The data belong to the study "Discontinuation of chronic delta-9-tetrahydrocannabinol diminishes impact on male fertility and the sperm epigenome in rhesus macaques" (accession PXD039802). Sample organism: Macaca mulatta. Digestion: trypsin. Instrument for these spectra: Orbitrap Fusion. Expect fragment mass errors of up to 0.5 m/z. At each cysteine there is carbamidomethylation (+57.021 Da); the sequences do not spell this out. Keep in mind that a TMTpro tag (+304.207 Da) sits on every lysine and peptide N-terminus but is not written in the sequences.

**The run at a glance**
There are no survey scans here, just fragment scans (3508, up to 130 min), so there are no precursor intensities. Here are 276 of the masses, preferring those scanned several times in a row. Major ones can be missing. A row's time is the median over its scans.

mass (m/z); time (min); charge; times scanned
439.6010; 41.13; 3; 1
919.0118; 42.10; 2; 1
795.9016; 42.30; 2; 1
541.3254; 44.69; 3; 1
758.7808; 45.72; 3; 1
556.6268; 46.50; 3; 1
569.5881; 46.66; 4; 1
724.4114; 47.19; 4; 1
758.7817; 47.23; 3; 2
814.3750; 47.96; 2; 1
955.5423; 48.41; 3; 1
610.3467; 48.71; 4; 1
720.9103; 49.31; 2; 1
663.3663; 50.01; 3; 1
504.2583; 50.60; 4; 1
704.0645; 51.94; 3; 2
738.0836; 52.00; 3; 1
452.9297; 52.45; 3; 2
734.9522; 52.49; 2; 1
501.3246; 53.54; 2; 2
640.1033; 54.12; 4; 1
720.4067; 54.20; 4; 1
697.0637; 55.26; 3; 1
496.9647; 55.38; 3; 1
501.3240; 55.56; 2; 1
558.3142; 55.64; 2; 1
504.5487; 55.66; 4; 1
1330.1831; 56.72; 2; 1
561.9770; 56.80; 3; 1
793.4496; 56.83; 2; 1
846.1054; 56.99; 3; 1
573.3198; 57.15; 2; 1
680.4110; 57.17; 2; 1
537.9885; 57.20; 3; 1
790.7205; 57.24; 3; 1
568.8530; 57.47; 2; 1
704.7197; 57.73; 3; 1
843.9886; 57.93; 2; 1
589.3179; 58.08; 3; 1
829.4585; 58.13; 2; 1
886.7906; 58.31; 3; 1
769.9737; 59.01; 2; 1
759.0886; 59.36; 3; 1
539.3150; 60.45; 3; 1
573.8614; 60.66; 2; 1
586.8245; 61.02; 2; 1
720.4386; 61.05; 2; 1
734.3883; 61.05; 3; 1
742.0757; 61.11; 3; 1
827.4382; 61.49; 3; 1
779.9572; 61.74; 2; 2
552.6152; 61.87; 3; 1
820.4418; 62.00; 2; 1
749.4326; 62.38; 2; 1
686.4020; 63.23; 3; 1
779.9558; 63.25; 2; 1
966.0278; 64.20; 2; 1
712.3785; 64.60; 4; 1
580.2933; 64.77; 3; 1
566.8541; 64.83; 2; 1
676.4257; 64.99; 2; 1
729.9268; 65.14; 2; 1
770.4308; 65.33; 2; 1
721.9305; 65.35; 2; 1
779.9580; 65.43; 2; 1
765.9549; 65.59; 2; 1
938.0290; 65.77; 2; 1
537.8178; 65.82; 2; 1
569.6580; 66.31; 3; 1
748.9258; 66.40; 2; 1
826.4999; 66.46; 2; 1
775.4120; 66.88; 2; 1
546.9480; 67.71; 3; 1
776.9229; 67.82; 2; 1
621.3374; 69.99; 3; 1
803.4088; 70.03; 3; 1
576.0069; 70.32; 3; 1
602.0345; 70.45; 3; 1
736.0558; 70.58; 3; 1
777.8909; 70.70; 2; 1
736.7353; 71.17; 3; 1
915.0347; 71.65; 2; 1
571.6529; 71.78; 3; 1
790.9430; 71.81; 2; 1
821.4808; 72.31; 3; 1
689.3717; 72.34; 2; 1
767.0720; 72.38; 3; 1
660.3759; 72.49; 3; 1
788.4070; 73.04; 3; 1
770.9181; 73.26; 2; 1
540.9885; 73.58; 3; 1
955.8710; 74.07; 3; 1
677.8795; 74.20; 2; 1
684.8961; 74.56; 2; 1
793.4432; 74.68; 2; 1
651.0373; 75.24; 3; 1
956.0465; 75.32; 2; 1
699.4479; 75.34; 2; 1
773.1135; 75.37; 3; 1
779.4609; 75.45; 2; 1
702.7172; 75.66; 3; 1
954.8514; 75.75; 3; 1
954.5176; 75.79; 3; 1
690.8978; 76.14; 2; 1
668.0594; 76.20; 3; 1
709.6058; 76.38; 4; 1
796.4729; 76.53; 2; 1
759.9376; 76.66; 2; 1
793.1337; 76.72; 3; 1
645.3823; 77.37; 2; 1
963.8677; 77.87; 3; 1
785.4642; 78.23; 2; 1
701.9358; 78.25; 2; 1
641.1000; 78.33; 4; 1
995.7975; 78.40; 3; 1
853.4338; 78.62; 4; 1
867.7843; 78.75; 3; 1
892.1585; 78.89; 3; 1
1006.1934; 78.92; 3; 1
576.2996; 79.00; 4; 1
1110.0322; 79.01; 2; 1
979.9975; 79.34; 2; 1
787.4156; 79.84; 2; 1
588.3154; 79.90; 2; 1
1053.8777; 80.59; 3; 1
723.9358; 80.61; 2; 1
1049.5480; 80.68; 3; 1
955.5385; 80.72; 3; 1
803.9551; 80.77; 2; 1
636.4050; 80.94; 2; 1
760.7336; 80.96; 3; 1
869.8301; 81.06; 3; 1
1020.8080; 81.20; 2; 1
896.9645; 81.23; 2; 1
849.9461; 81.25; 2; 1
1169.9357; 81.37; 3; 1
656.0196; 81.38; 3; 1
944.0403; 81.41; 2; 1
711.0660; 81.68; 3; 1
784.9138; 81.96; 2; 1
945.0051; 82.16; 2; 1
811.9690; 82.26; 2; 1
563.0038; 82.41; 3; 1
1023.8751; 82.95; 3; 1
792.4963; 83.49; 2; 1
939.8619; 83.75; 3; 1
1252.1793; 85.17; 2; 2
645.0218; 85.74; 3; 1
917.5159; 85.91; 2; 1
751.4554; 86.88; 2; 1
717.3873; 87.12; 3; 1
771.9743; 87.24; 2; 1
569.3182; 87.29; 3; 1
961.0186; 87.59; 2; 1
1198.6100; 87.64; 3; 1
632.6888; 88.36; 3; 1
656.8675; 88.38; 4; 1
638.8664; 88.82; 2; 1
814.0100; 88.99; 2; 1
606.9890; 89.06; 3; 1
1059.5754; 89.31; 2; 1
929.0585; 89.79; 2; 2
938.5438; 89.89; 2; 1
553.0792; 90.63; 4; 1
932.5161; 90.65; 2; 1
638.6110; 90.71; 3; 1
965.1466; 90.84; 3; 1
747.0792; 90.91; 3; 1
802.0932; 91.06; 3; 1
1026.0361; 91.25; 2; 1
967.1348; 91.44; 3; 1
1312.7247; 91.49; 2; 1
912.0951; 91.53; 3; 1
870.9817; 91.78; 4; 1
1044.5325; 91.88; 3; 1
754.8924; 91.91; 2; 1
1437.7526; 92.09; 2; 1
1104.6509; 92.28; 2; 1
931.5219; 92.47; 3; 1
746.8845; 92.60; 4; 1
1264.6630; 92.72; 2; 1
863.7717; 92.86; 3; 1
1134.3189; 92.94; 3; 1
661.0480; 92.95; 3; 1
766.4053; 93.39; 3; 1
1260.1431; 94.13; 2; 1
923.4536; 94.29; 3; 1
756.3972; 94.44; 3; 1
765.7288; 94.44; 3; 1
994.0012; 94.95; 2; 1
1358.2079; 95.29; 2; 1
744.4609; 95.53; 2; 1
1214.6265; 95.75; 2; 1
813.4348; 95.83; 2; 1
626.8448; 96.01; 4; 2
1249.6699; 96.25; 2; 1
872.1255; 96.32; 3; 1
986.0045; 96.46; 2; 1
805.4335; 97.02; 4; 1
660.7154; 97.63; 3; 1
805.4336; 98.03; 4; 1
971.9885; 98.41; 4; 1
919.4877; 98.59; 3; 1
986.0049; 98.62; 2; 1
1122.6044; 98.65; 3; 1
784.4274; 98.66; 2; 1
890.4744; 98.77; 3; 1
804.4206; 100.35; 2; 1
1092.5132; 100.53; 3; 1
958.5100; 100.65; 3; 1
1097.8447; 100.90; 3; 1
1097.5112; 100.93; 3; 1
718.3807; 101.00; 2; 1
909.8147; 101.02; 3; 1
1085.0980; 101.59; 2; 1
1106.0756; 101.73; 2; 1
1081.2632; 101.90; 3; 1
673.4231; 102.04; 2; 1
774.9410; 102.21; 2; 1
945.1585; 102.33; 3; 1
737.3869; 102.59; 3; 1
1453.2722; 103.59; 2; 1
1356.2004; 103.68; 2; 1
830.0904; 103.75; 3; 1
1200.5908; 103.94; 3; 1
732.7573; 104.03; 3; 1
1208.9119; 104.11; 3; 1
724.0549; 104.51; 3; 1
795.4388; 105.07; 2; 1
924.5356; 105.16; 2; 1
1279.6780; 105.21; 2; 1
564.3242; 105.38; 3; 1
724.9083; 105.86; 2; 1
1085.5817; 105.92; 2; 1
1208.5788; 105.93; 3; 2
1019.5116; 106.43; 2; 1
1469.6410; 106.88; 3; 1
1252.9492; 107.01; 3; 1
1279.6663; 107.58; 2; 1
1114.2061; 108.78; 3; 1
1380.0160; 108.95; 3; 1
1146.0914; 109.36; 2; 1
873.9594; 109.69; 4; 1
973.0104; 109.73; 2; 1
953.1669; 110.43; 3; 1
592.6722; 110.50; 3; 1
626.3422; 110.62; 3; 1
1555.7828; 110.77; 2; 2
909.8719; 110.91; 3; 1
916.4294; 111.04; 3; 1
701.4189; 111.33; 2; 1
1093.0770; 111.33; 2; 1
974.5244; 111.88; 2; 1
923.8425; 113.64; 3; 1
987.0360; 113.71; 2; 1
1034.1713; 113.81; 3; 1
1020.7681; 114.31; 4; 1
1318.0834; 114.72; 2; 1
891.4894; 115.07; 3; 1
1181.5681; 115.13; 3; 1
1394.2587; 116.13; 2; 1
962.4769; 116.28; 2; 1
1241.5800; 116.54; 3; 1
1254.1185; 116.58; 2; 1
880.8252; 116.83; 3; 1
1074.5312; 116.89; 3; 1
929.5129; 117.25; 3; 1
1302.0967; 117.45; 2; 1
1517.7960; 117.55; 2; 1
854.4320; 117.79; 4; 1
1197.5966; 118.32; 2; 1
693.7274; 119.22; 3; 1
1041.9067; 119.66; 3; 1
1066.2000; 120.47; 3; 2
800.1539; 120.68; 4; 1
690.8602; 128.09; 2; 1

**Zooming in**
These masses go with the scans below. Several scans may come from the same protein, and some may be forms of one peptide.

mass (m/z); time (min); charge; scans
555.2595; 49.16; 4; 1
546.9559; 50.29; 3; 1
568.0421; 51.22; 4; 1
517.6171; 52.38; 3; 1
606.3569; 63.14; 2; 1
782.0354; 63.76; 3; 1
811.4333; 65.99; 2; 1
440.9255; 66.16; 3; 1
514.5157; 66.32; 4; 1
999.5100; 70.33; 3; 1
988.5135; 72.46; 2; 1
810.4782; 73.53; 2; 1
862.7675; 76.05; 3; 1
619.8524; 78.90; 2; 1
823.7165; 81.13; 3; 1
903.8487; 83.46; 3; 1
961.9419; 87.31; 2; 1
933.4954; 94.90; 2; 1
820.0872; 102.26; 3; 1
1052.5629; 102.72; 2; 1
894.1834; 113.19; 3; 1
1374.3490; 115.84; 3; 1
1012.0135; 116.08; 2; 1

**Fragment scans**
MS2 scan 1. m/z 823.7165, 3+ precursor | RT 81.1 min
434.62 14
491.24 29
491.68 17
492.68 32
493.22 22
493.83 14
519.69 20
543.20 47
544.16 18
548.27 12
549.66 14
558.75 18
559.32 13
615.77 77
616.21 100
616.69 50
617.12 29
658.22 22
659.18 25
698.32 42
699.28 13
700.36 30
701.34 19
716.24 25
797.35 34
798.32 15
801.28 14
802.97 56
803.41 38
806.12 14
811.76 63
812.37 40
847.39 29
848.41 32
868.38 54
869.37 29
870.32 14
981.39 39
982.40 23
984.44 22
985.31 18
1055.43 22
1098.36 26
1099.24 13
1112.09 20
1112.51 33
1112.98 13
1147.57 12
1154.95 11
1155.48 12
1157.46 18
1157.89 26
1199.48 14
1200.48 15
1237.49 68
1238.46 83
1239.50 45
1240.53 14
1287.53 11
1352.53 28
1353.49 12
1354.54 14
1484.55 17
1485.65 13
Assignment: DMFVALGGSSTNYYDACHR with an M+1 precursor
Confidence: good, 90%
Competing matches: DMFVALGGSSTN(+0.98)YYDACHR, speculative, 10%
The extra dalton could be deamidation or an isotope peak.
Source protein: 2-phosphoxylose phosphatase 1 (PXYLP1, F7CAT8)
Assignments (best match): 492.68: y7++ | 543.20: y4 | 544.16: y4 isotope | 549.66: y8++ | 658.22: y5 | 698.32: b3 | 699.28: b3 isotope | 716.24: y12++ | 797.35: b4 | 798.32: b4 isotope | 801.28: y14++ | 868.38: b5 | 869.37: b5 isotope | 981.39: b6 | 982.40: b6 isotope | 984.44: y7 | 985.31: y7 isotope | 1098.36: y8 | 1099.24: y8 isotope | 1147.57: b18++ | 1199.48: y9 | 1484.55: b12 | 1485.65: b12 isotope

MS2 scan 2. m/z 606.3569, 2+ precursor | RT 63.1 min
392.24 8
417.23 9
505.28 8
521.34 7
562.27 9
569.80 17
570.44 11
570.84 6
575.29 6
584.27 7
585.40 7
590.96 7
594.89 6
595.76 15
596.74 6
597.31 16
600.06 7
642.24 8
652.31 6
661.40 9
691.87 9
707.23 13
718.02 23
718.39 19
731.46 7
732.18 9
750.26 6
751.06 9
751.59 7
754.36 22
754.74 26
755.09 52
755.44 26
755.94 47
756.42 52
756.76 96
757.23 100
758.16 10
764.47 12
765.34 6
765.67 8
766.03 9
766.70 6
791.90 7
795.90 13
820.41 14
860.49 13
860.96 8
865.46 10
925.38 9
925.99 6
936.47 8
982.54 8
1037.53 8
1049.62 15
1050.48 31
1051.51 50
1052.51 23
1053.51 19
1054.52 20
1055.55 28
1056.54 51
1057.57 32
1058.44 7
Assignment: SIGVGFATR
Confidence: good, 90%
Source protein: Fatty acid binding protein 3 (FABP3, G7MI71)
Assignments: 392.24: b1 | 505.28: b2 | 562.27: b3 | 597.31: precursor-H2O++ | 661.40: b4 | 707.23: y7 | 718.39: b5 | 820.41: y8 | 865.46: b6 | 936.47: b7 | 1037.53: b8

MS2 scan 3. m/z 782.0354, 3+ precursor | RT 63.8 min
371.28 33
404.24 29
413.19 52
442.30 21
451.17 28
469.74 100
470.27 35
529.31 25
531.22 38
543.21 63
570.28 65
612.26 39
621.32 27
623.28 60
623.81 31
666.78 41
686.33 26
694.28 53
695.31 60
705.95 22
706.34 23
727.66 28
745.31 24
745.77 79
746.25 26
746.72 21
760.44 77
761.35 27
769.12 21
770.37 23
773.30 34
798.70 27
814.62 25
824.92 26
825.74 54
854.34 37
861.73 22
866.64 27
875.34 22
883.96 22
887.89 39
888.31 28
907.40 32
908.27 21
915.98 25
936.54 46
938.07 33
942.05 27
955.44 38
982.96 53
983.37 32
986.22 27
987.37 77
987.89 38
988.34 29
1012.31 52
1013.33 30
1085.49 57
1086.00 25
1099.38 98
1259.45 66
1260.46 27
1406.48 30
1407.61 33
Assignment: HQPSALFCSGTCYCPVR
Confidence: firm, 99%
Source protein: 2-phosphoxylose phosphatase 1 (PXYLP1, F7CAT8)
Assignments: 371.28: y3 | 413.19: b5++ | 442.30: b1 | 469.74: b6++ | 531.22: y4 | 543.21: b7++ | 570.28: b2 | 621.32: y10-H2O++ | 623.28: b8++ | 666.78: b9++ | 686.33: b10-H2O++ | 694.28: y5 | 695.31: b10++ | 745.77: b11++ | 760.44: y12++ | 825.74: b12++ | 854.34: y6 | 887.89: y15++ | 907.40: b13++ | 955.44: y7 | 987.37: b14++ | 1012.31: y8 | 1013.33: y8 isotope | 1085.49: b16++ or b7 | 1099.38: y9 | 1259.45: y10 | 1260.46: y10 isotope | 1406.48: y11 | 1407.61: y11 isotope

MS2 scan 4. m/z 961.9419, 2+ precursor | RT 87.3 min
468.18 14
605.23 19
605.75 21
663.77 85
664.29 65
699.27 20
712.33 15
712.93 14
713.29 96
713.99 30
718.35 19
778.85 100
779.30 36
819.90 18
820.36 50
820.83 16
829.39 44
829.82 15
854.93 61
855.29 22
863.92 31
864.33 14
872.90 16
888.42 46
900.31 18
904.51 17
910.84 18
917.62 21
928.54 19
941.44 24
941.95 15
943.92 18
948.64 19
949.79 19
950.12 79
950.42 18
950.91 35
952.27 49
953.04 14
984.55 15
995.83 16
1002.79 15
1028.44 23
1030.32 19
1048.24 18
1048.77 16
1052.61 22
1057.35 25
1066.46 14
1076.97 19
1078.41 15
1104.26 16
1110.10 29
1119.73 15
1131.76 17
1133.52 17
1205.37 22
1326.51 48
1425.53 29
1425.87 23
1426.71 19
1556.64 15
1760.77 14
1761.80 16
Assignment: YHLGLCYDVMTSC
Confidence: firm, 99%
Source protein: Prostate and testis expressed 2 (PATE2, A0A1D5QFY0)
Assignments: 468.18: b1 | 605.23: b2 | 663.77: b8++ | 713.29: b9++ | 718.35: b3 | 778.85: b10++ | 829.39: b11++ | 872.90: b12++ | 888.42: b5 | 1205.37: y10 | 1326.51: b8 | 1425.53: b9 | 1556.64: b10

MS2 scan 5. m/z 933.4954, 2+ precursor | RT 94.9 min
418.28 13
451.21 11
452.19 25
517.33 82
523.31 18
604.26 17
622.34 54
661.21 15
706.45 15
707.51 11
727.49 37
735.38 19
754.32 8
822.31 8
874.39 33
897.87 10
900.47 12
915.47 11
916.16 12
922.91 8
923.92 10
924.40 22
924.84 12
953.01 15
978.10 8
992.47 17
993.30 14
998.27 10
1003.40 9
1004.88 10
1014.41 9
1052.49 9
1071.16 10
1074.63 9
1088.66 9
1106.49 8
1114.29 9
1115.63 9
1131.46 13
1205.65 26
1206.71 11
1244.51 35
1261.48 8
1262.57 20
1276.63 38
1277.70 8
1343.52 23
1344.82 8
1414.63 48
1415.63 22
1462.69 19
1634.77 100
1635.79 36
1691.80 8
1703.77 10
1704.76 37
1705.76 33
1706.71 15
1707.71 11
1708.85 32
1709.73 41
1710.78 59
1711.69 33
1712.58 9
Assignment: FAVLQENVAWGN(+0.98)GR
Confidence: firm, 98%
Source protein: VWFD domain-containing protein (F7GIC0)
Assignments: 452.19: b1 | 523.31: b2 | 604.26: b3-H2O | 622.34: b3 | 661.21: y6 | 735.38: b4 | 874.39: y8 | 924.40: precursor-H2O++ | 992.47: b6 | 1003.40: y9 | 1106.49: b7 | 1131.46: y10 | 1205.65: b8 | 1206.71: b8 isotope | 1244.51: y11 | 1276.63: b9 | 1277.70: b9 isotope | 1343.52: y12 | 1414.63: y13 | 1415.63: y13 isotope | 1462.69: b10 | 1634.77: b12 | 1635.79: b12 isotope | 1691.80: b13

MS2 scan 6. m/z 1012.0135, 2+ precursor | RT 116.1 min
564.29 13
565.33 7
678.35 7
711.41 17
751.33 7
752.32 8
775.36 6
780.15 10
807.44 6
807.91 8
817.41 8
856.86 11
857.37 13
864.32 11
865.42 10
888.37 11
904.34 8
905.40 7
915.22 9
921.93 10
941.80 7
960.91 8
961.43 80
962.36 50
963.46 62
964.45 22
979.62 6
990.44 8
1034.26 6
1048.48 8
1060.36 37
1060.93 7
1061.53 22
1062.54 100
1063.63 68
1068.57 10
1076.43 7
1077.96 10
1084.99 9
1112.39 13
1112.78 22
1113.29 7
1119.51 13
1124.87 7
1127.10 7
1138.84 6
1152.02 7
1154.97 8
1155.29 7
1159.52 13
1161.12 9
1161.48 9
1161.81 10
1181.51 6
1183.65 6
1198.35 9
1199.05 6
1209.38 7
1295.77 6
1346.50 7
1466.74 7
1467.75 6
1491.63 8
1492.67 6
Assignment: ASSQWVVGPSYFVEY
Confidence: firm, 99%
Source protein: Fetuin B (FETUB, F6ZZW1)
Assignments: 678.35: b4 | 807.44: y6 | 864.32: b5 | 904.34: y7 | 961.43: y8 | 962.36: y8 isotope | 963.46: b6 | 964.45: b6 isotope | 1060.36: y9 | 1062.54: b7 | 1063.63: b7 isotope | 1119.51: b8 | 1159.52: y10 | 1466.74: b11 | 1467.75: b11 isotope

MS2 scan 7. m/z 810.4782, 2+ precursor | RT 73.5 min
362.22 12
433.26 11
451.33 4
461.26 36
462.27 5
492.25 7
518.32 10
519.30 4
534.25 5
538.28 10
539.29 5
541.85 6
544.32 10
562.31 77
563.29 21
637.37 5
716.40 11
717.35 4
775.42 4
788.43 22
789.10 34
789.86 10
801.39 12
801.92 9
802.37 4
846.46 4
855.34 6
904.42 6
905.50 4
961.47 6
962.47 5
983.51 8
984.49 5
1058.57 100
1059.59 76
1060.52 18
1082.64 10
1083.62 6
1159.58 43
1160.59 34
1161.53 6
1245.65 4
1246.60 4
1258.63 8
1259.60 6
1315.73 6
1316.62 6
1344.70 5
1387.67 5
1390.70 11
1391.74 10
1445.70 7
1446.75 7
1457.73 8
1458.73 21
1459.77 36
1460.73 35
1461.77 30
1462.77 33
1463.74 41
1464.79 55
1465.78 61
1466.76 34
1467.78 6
Assignment: GVTPGPGLVYVTR
Confidence: firm, 99%
Source protein: Alpha-L-iduronidase (IDUA, A0A5F8ALC4)
Assignments: 362.22: b1 | 433.26: a2 | 461.26: b2 | 462.27: b2 isotope | 534.25: a3 | 538.28: y4 | 539.29: y4 isotope | 544.32: b3-H2O | 562.31: b3 | 563.29: b3 isotope | 637.37: y5 | 716.40: b5 | 717.35: b5 isotope | 801.39: precursor-H2O++ | 904.42: y8 | 905.50: y8 isotope | 961.47: y9 | 983.51: b8 | 984.49: b8 isotope | 1058.57: y10 | 1059.59: y10 isotope | 1082.64: b9 | 1083.62: b9 isotope | 1159.58: y11 | 1160.59: y11 isotope | 1245.65: b10 | 1258.63: y12 | 1259.60: y12 isotope | 1344.70: b11 | 1445.70: b12 | 1446.75: b12 isotope

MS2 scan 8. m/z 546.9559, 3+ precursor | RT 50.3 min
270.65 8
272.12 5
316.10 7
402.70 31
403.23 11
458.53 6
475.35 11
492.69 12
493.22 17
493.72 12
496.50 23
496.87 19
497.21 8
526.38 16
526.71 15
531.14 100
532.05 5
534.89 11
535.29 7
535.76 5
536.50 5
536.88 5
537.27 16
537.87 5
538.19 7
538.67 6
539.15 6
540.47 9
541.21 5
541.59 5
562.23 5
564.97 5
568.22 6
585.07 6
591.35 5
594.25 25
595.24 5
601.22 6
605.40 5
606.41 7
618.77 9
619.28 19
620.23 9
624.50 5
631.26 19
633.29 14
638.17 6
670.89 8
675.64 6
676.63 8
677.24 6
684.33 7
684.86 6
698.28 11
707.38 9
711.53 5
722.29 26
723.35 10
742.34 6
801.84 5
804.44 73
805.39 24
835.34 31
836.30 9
Assignment: PCCLPLGHQPR
Confidence: firm, 99%
Source protein: Beta-defensin (EGK_18672, G7N0G6)
Assignments: 272.12: y2 | 402.70: y7++ | 537.27: y4 | 562.23: b2 | 594.25: y5 | 595.24: y5 isotope | 619.28: y10++ | 684.33: b9++ | 707.38: y6 | 722.29: b3 | 723.35: b3 isotope | 804.44: y7 | 805.39: y7 isotope | 835.34: b4 | 836.30: b4 isotope

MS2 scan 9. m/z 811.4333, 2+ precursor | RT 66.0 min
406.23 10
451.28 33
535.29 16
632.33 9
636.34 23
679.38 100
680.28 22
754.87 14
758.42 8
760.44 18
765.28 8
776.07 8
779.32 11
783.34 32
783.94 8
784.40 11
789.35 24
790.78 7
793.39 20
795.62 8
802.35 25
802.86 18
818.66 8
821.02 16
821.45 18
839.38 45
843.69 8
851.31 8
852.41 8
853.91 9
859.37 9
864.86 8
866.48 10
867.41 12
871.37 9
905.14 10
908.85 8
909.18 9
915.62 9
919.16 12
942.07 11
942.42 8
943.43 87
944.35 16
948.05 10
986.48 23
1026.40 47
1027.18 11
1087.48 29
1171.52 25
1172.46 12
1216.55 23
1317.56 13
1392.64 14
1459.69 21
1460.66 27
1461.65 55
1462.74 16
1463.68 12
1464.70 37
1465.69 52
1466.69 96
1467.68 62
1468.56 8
Assignment: TETFCPMK
Confidence: firm, 99%
Source protein: VWFD domain-containing protein (F7GIC0)
Assignments: 406.23: b1 | 451.28: y1 | 535.29: b2 | 636.34: b3 | 679.38: y3 | 680.28: y3 isotope | 765.28: b4-H2O | 783.34: b4 | 802.35: precursor-H2O++ | 821.45: y4-H2O | 839.38: y4 | 943.43: b5 | 944.35: b5 isotope | 986.48: y5 | 1087.48: y6 | 1171.52: b7 | 1172.46: b7 isotope | 1216.55: y7

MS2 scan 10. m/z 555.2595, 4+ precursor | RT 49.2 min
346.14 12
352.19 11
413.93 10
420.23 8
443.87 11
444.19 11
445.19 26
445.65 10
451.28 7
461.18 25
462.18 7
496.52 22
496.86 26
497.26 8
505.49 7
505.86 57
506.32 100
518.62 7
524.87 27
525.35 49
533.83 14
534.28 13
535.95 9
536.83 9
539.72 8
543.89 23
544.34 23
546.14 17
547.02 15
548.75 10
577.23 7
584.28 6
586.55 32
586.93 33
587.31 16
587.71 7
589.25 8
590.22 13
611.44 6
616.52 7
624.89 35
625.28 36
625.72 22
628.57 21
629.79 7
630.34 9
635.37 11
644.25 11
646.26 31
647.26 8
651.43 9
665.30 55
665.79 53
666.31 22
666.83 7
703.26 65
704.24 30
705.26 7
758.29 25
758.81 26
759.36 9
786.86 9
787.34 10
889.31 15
Assignment: RPHCGWCAWGGQDGGGR
Confidence: firm, 99%
Source protein: Multiple epidermal growth factor-like domains protein 8 (MEGF8, A0A1D5Q5S1)
Assignments: 346.14: y4 | 352.19: y8++ | 444.19: y5-NH3 or b8+++ | 445.19: y9++ | 461.18: y5 | 462.18: y5 isotope | 586.55: y16+++ or b12+++ | 589.25: y6 | 625.28: b13+++ | 646.26: y7 | 647.26: y7 isotope | 665.30: b8++ | 703.26: y8 | 704.24: y8 isotope | 758.29: b9++ | 786.86: b10++ | 889.31: y9

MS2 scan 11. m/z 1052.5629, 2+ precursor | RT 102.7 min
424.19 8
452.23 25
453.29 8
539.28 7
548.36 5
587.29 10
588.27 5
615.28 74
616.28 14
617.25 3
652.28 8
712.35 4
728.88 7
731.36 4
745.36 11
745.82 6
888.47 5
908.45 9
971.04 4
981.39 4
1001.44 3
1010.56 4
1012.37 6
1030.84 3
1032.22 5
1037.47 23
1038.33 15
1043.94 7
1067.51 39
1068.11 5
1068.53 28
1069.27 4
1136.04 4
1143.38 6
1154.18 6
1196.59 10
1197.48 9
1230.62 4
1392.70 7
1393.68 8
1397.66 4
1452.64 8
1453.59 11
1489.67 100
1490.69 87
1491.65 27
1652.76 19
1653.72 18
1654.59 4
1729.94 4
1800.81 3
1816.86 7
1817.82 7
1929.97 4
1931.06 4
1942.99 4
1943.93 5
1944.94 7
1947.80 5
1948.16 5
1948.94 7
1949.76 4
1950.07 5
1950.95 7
Assignment: FYPPVEPPAAAWGEIR
Confidence: firm, 99%
Source protein: Polypeptide N-acetylgalactosaminyltransferase (GALNT10, F7BKN0)
Assignments: 424.19: a1 | 452.23: b1 | 453.29: b1 isotope | 587.29: a2 | 615.28: b2 | 616.28: b2 isotope | 712.35: b3 | 731.36: y6 | 745.36: y14++ | 908.45: b5 | 1037.47: b6 | 1038.33: b6 isotope | 1067.51: y10 | 1196.59: y11 | 1197.48: y11 isotope | 1392.70: y13 | 1393.68: y13 isotope | 1489.67: y14 | 1490.69: y14 isotope | 1652.76: y15 | 1653.72: y15 isotope | 1816.86: b14 | 1817.82: b14 isotope | 1929.97: b15 | 1931.06: b15 isotope

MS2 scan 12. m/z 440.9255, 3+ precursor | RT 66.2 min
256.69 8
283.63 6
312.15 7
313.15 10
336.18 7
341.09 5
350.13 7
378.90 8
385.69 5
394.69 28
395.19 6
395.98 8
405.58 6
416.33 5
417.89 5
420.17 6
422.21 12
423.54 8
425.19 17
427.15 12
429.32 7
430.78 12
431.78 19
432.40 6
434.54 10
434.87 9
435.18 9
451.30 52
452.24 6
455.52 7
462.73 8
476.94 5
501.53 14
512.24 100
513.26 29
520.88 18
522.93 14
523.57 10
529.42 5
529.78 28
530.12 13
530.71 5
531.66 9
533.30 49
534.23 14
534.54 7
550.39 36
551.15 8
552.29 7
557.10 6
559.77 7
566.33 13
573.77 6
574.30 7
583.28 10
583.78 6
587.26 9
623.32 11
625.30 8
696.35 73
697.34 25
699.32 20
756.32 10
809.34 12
Assignment: LDYISLHR
Confidence: firm, 99%
Source protein: Alpha-L-iduronidase (IDUA, A0A5F8ALC4)
Assignments: 256.69: y4++ | 312.15: y2 | 313.15: y5++ | 394.69: y6++ | 425.19: y3 | 435.18: precursor-H2O+++ | 512.24: y4 | 513.26: y4 isotope | 533.30: b2 | 534.23: b2 isotope | 573.77: b7++ | 625.30: y5 | 696.35: b3 | 697.34: b3 isotope | 809.34: b4

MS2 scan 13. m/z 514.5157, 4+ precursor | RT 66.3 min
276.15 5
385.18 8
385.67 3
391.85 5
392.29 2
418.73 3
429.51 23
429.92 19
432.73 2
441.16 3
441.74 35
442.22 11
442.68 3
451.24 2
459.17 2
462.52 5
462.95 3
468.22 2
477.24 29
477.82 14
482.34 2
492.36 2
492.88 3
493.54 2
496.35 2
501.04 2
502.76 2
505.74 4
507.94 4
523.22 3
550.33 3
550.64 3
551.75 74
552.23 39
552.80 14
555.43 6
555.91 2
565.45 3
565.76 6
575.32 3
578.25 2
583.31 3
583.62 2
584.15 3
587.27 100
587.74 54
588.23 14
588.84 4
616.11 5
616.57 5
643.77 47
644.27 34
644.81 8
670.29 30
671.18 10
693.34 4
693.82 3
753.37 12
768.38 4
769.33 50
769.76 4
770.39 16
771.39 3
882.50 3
Assignment: YSDVIAGQFYGHTHR
Confidence: firm, 99%
Source protein: Acid sphingomyelinase-like phosphodiesterase (SMPDL3A, A0A5F8AND1)
Assignments: 429.92: y11+++ | 441.74: b5++ | 459.17: y7++ | 468.22: b1 | 477.24: b6++ | 523.22: y8++ | 550.33: y4 | 551.75: y9++ | 555.43: b2 | 587.27: y10++ | 644.27: y11++ | 670.29: b3 | 671.18: b3 isotope | 693.34: y12++ | 753.37: b11++ or y6-NH3 | 769.33: b4 | 882.50: b5

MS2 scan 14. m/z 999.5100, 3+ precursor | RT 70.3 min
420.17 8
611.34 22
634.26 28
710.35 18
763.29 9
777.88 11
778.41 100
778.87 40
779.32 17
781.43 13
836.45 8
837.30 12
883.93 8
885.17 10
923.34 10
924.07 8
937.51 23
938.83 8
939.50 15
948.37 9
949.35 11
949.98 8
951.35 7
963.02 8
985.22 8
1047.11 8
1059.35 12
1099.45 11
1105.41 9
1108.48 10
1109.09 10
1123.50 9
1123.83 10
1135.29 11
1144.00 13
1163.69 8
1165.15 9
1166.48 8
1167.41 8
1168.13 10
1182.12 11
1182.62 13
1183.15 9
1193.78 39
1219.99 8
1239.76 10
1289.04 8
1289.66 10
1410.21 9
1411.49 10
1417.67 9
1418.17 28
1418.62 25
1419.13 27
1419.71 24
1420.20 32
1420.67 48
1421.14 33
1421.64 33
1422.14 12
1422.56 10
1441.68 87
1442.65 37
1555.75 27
Assignment: DVDECSLKPNMCGTAVCK
Confidence: firm, 99%
Source protein: Vitamin K-dependent protein S (PROS1, Q28520)
Assignments: 420.17: b1 | 611.34: y2 | 634.26: b3 | 710.35: y3 | 763.29: b4 | 778.41: b8++ | 781.43: y4 | 883.93: b10++ | 923.34: b5 | 937.51: y11++ | 939.50: y6 | 949.35: b11++ | 985.22: y12-H2O++ | 1099.45: y7 | 1105.41: b7-H2O | 1108.48: b14++ | 1123.50: b7 | 1144.00: b15++ | 1182.12: y15++ | 1193.78: b16++ | 1239.76: y16++ | 1289.04: y17++ | 1441.68: y10 | 1442.65: y10 isotope | 1555.75: b8

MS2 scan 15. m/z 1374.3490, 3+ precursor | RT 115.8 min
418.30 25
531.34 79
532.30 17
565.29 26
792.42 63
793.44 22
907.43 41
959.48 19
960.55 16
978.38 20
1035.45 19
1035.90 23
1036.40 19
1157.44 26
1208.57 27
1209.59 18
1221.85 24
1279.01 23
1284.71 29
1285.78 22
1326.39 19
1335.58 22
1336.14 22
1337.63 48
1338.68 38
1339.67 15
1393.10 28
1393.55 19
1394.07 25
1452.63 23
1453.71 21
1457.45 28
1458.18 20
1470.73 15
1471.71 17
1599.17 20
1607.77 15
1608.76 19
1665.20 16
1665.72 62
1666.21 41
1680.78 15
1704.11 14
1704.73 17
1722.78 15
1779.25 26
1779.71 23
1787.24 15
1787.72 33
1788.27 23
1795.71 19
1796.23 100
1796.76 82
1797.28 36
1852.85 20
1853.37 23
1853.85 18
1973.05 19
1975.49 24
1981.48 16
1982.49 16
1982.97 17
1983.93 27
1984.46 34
Assignment: LIPSPFPEVWHTMDDNEENLDESTIDNLNK
Confidence: firm, 99%
Source protein: Glutaminyl-peptide cyclotransferase (QPCT, G7N9U7)
Assignments: 418.30: b1 | 531.34: b2 | 532.30: b2 isotope | 565.29: y2 | 792.42: y4 | 793.44: y4 isotope | 907.43: y5 | 959.48: b6 | 1035.90: b15++ | 1157.44: b17++ | 1208.57: y8 | 1209.59: y8 isotope | 1221.85: b18++ | 1279.01: b19++ | 1284.71: b9 | 1285.78: b9 isotope | 1326.39: y20++ or b20-H2O++ | 1335.58: b20++ | 1337.63: y9 | 1338.68: y9 isotope | 1393.10: b21++ | 1452.63: y10 | 1453.71: y10 isotope | 1457.45: b22++ | 1470.73: b10 | 1471.71: b10 isotope | 1599.17: b25-NH3++ or b25-H2O++ | 1607.77: b11 or b25++ | 1665.72: b26++ | 1704.11: y26++ | 1722.78: b27++ | 1779.25: b28++ | 1796.23: y28++ | 1852.85: y29++

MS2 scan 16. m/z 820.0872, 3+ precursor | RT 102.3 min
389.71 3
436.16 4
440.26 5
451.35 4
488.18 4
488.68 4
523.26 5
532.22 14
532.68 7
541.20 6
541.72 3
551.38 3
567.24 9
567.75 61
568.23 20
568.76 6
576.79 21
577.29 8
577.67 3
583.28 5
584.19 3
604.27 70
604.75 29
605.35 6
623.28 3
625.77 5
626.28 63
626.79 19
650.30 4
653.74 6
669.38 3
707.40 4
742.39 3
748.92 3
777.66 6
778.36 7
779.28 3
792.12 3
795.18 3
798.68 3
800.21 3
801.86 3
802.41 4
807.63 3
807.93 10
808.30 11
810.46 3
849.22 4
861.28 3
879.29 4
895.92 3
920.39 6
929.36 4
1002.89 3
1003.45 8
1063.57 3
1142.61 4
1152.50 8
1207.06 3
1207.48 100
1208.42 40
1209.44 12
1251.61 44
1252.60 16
Assignment: VFVGATDSAVPCAMM(+15.99)LELAR
Confidence: tentative, 45%
Competing matches: VFVGATDSAVPCAM(+15.99)MLELAR, tentative, 45%
Too few site-determining ions to place the modification firmly.
Source protein: Glutaminyl-peptide cyclotransferase (QPCT, G7N9U7)
Assignments (best match): 488.18: y4 | 523.26: a2 | 551.38: b2 | 576.79: b9++ | 583.28: y5-H2O | 604.27: y10++ | 626.28: b10++ | 650.30: b3 | 653.74: y11++ | 707.40: b4 | 778.36: b5 | 779.28: b5 isotope | 1063.57: b8-H2O | 1142.61: b19++ | 1152.50: b9 | 1207.48: y10 | 1208.42: y10 isotope | 1251.61: b10 | 1252.60: b10 isotope

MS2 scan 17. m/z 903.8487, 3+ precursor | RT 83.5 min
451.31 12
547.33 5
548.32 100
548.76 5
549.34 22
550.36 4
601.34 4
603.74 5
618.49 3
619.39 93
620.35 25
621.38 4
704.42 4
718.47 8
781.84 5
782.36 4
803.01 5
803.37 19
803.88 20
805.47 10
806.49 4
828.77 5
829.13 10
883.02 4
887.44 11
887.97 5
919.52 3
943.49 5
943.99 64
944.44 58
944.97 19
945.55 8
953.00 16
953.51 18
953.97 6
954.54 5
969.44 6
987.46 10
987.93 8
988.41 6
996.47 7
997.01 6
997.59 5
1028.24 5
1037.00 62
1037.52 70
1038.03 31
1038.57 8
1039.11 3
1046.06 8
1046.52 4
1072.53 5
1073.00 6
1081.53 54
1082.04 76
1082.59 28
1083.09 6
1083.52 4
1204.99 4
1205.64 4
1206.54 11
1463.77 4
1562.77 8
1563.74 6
Assignment: GTAGLSQNSTLEVQTLSVAPK
Confidence: good, 90%
Source protein: Gasdermin-1 (EGK_08645, A0A8J8XT00)
Assignments: 451.31: y1 | 548.32: y2 | 601.34: y3-H2O | 619.39: y3 | 620.35: y3 isotope | 704.42: b5 | 718.47: y4 | 781.84: b13++ | 805.47: y5 | 806.49: y5 isotope | 919.52: b7 | 943.99: b16-H2O++ | 953.51: b16++ | 987.46: b17-H2O++ | 996.47: b17++ | 1037.00: b18-H2O++ | 1046.06: b18++ | 1072.53: b19-H2O++ | 1082.04: b19++ | 1463.77: b12 | 1562.77: b13 | 1563.74: b13 isotope

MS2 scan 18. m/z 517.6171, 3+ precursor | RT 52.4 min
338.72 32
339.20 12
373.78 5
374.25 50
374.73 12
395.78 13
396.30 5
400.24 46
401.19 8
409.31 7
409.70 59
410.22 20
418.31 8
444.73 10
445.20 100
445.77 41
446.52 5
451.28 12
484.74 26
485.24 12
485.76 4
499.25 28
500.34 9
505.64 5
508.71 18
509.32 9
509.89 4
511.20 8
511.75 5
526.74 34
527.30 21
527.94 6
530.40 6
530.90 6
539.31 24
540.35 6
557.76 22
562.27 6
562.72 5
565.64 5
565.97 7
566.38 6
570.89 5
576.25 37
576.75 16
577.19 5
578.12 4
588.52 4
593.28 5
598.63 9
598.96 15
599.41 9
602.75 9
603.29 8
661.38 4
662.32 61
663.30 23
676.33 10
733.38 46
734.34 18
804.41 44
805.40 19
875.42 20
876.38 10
Assignment: SFHAAAYVPAGR
Confidence: firm, 99%
Source protein: Multiple epidermal growth factor-like domains protein 8 (MEGF8, A0A1D5Q5S1)
Assignments: 338.72: b3++ | 374.25: b4++ | 400.24: y4 | 401.19: y4 isotope | 409.70: b5++ | 445.20: b6++ | 499.25: y5 | 500.34: y5 isotope | 526.74: b7++ | 539.31: b2 | 540.35: b2 isotope | 576.25: b8++ | 662.32: y6 | 663.30: y6 isotope | 676.33: b3 | 733.38: y7 | 734.34: y7 isotope | 804.41: y8 | 805.40: y8 isotope | 875.42: y9 | 876.38: y9 isotope

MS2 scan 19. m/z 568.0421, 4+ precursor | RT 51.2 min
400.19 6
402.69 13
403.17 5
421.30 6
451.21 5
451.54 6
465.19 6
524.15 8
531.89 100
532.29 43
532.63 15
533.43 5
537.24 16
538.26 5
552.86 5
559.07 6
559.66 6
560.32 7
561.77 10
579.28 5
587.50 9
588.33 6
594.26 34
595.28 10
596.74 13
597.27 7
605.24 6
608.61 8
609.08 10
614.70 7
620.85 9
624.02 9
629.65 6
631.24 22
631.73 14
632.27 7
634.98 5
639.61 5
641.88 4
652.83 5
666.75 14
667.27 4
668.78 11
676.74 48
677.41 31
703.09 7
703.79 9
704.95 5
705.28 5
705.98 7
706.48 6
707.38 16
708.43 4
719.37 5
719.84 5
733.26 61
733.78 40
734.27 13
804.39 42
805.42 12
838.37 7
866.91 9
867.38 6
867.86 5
Compared with scan 8, this peptide measures about 630.29 Da heavier. Shared peaks include that scan's y4, y5, y6, y7 and y7++.
Assignment: CLNSRPCCLPLGHQPR
Confidence: firm, 99%
Source protein: Beta-defensin (EGK_18672, G7N0G6)
Assignments: 400.19: y3 | 402.69: y7++ | 465.19: b1 | 537.24: y4 | 538.26: y4 isotope | 594.26: y5 | 595.28: y5 isotope | 666.75: b14+++ | 676.74: b8++ | 707.38: y6 | 708.43: y6 isotope | 733.26: b9++ | 804.39: y7 | 805.42: y7 isotope | 866.91: b12++

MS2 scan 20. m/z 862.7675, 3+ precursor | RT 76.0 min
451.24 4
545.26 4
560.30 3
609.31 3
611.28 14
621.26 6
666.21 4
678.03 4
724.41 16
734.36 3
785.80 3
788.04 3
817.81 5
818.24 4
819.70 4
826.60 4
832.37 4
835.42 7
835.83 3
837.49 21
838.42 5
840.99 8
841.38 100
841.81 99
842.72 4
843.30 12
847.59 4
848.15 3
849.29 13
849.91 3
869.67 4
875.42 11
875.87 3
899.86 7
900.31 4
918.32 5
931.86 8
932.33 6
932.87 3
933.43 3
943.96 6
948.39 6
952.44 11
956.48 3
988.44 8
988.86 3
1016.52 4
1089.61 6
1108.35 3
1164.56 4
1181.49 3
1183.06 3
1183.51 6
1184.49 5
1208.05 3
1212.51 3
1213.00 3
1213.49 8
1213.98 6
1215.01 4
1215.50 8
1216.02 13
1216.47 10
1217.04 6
Assignment: GCVLDVCM(+15.99)GGGAHDILCK
Confidence: firm, 99%
Source protein: VWFD domain-containing protein (F7GIC0)
Assignments: 451.24: y1 | 611.28: y2 | 621.26: b3 | 724.41: y3 | 734.36: b4 | 817.81: b13++ | 837.49: y4 | 838.42: y4 isotope | 849.29: b5 | 875.42: b14++ | 931.86: b15++ | 948.39: b6 | 952.44: y5 | 988.44: b16++ | 1089.61: y6

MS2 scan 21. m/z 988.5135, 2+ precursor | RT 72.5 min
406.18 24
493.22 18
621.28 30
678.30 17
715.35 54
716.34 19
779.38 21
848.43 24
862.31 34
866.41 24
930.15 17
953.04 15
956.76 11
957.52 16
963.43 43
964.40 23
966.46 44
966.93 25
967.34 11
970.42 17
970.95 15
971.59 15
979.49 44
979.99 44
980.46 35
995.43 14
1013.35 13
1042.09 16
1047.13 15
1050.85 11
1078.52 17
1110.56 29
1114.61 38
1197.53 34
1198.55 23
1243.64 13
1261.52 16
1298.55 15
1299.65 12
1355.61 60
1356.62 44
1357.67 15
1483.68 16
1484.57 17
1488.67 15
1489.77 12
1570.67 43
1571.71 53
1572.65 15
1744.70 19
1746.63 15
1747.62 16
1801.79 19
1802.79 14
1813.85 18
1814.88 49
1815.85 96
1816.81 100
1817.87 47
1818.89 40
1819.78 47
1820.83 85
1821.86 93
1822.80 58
Assignment: TSQGTSFTFGGLNQAR
Confidence: firm, 99%
Source protein: NAD(P)(+)--arginine ADP-ribosyltransferase (ART3, A0A5F8AMS9)
Assignments: 406.18: b1 | 493.22: b2 | 621.28: b3 | 678.30: b4 | 715.35: y7 | 716.34: y7 isotope | 779.38: b5 | 848.43: b6-H2O | 862.31: y8 | 866.41: b6 | 963.43: y9 | 964.40: y9 isotope | 979.49: precursor-H2O++ | 995.43: b7-H2O | 1013.35: b7 | 1110.56: y10 | 1114.61: b8 | 1197.53: y11 | 1198.55: y11 isotope | 1243.64: b9-H2O | 1261.52: b9 | 1298.55: y12 | 1299.65: y12 isotope | 1355.61: y13 | 1356.62: y13 isotope | 1483.68: y14 | 1484.57: y14 isotope | 1488.67: b12 | 1489.77: b12 isotope | 1570.67: y15 | 1801.79: b15 | 1802.79: b15 isotope

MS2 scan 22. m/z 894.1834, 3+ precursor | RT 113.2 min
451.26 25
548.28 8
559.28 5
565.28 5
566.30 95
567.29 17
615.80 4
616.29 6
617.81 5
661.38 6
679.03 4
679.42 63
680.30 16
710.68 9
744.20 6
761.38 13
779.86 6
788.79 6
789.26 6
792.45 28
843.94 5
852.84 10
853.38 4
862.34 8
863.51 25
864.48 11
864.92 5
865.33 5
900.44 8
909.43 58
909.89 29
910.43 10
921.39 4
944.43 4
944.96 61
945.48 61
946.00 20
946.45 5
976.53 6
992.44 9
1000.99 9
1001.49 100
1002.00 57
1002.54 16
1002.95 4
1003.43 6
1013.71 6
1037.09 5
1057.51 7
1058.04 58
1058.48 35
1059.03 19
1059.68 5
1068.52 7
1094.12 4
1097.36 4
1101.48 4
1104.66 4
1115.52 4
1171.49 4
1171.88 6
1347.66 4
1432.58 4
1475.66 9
Assignment: IETISQEELQTQLAILDK
Confidence: firm, 99%
Source protein: Vitamin K-dependent protein S (PROS1, Q28520)
Assignments: 451.26: y1 | 548.28: y2-H2O | 566.30: y2 | 567.29: y2 isotope | 661.38: y3-H2O | 679.42: y3 | 680.30: y3 isotope | 761.38: b4 | 792.45: y4 | 852.84: y12++ or b12++ | 863.51: y5 | 864.48: y5 isotope | 900.44: b13-H2O++ | 909.43: b13++ | 945.48: b14++ | 992.44: b15-H2O++ | 1001.49: b15++ | 1058.04: b16++ | 1104.66: y7 | 1115.52: b17++ | 1347.66: b9 | 1475.66: b10

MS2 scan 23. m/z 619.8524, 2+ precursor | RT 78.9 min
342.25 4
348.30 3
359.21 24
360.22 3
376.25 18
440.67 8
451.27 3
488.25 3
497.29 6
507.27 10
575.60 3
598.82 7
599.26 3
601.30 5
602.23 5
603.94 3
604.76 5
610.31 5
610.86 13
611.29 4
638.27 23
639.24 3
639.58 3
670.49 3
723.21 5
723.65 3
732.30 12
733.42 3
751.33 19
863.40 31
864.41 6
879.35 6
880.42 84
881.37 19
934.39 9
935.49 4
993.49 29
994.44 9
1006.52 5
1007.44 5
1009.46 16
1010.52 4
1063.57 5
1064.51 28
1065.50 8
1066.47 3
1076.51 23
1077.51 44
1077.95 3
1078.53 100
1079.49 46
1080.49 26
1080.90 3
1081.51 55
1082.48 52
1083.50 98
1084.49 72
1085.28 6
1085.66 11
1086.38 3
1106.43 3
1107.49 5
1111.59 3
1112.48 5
Assignment: AMMLELAR
Confidence: firm, 99%
Source protein: Glutaminyl-peptide cyclotransferase (QPCT, G7N9U7)
Assignments: 342.25: y3-NH3 | 348.30: a1 | 359.21: y3 | 360.22: y3 isotope | 376.25: b1 | 488.25: y4 | 507.27: b2 | 601.30: y5 | 610.31: a3 | 610.86: precursor-H2O++ | 638.27: b3 | 639.24: b3 isotope | 732.30: y6 | 751.33: b4 | 863.40: y7 | 864.41: y7 isotope | 880.42: b5 | 881.37: b5 isotope | 993.49: b6 | 994.44: b6 isotope | 1064.51: b7 | 1065.50: b7 isotope

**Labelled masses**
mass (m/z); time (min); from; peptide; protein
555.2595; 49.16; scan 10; RPHCGWCAWGGQDGGGR; MEGF8
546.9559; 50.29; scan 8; PCCLPLGHQPR; Beta-defensin (G7N0G6)
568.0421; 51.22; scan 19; CLNSRPCCLPLGHQPR; Beta-defensin (G7N0G6)
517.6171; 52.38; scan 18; SFHAAAYVPAGR; MEGF8
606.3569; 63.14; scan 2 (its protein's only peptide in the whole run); SIGVGFATR; FABP3 (rests on one peptide)
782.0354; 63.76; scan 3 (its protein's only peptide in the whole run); HQPSALFCSGTCYCPVR; PXYLP1 (rests on one peptide)
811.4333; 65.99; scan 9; TETFCPMK; VWFD domain-containing protein (F7GIC0)
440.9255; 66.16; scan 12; LDYISLHR; IDUA
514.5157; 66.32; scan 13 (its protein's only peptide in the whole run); YSDVIAGQFYGHTHR; SMPDL3A (rests on one peptide)
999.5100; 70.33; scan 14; DVDECSLKPNMCGTAVCK; PROS1
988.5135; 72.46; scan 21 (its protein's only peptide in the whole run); TSQGTSFTFGGLNQAR; ART3 (rests on one peptide)
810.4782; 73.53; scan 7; GVTPGPGLVYVTR; IDUA
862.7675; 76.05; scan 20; GCVLDVCM(+15.99)GGGAHDILCK; VWFD domain-containing protein (F7GIC0)
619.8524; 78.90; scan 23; AMMLELAR; QPCT
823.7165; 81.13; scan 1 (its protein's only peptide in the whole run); DMFVALGGSSTNYYDACHR with an M+1 precursor; PXYLP1 (rests on one peptide)
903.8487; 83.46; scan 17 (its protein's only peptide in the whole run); GTAGLSQNSTLEVQTLSVAPK; Gasdermin-1 (A0A8J8XT00) (rests on one peptide)
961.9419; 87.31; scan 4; YHLGLCYDVMTSC; PATE2
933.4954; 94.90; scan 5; FAVLQENVAWGN(+0.98)GR; VWFD domain-containing protein (F7GIC0)
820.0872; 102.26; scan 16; VFVGATDSAVPCAMM(+15.99)LELAR (site uncertain); QPCT
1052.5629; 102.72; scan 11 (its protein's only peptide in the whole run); FYPPVEPPAAAWGEIR; GALNT10 (rests on one peptide)
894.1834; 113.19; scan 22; IETISQEELQTQLAILDK; PROS1
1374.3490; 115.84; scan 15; LIPSPFPEVWHTMDDNEENLDESTIDNLNK; QPCT
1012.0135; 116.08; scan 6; ASSQWVVGPSYFVEY; FETUB

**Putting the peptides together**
- Scans 1 and 3: 2 peptides of 2-phosphoxylose phosphatase 1 (PXYLP1, F7CAT8). These scans cover residues 234-250 and 459-477 of its 480 residues.
- Scans 5, 9 and 20: 3 peptides of VWFD domain-containing protein (F7GIC0). These scans cover residues 172-185, 404-411 and 773-790 of its 1667 residues.
- Scans 7 and 12: 2 peptides of Alpha-L-iduronidase (IDUA, A0A5F8ALC4). These scans cover residues 256-263 and 462-474 of its 653 residues.
- Scans 8 and 19: 2 peptides of Beta-defensin (EGK_18672, G7N0G6). These scans cover residues 59-74 of its 83 residues.
- Scans 10 and 18: 2 peptides of Multiple epidermal growth factor-like domains protein 8 (MEGF8, A0A1D5Q5S1). These scans cover residues 1567-1578 and 2077-2093 of its 2789 residues.
- Scans 14 and 22: 2 peptides of Vitamin K-dependent protein S (PROS1, Q28520). These scans cover residues 174-191 and 565-582 of its 649 residues.
- Scans 15, 16 and 23: 3 peptides of Glutaminyl-peptide cyclotransferase (QPCT, G7N9U7). These scans cover residues 153-172 and 320-349 of its 361 residues.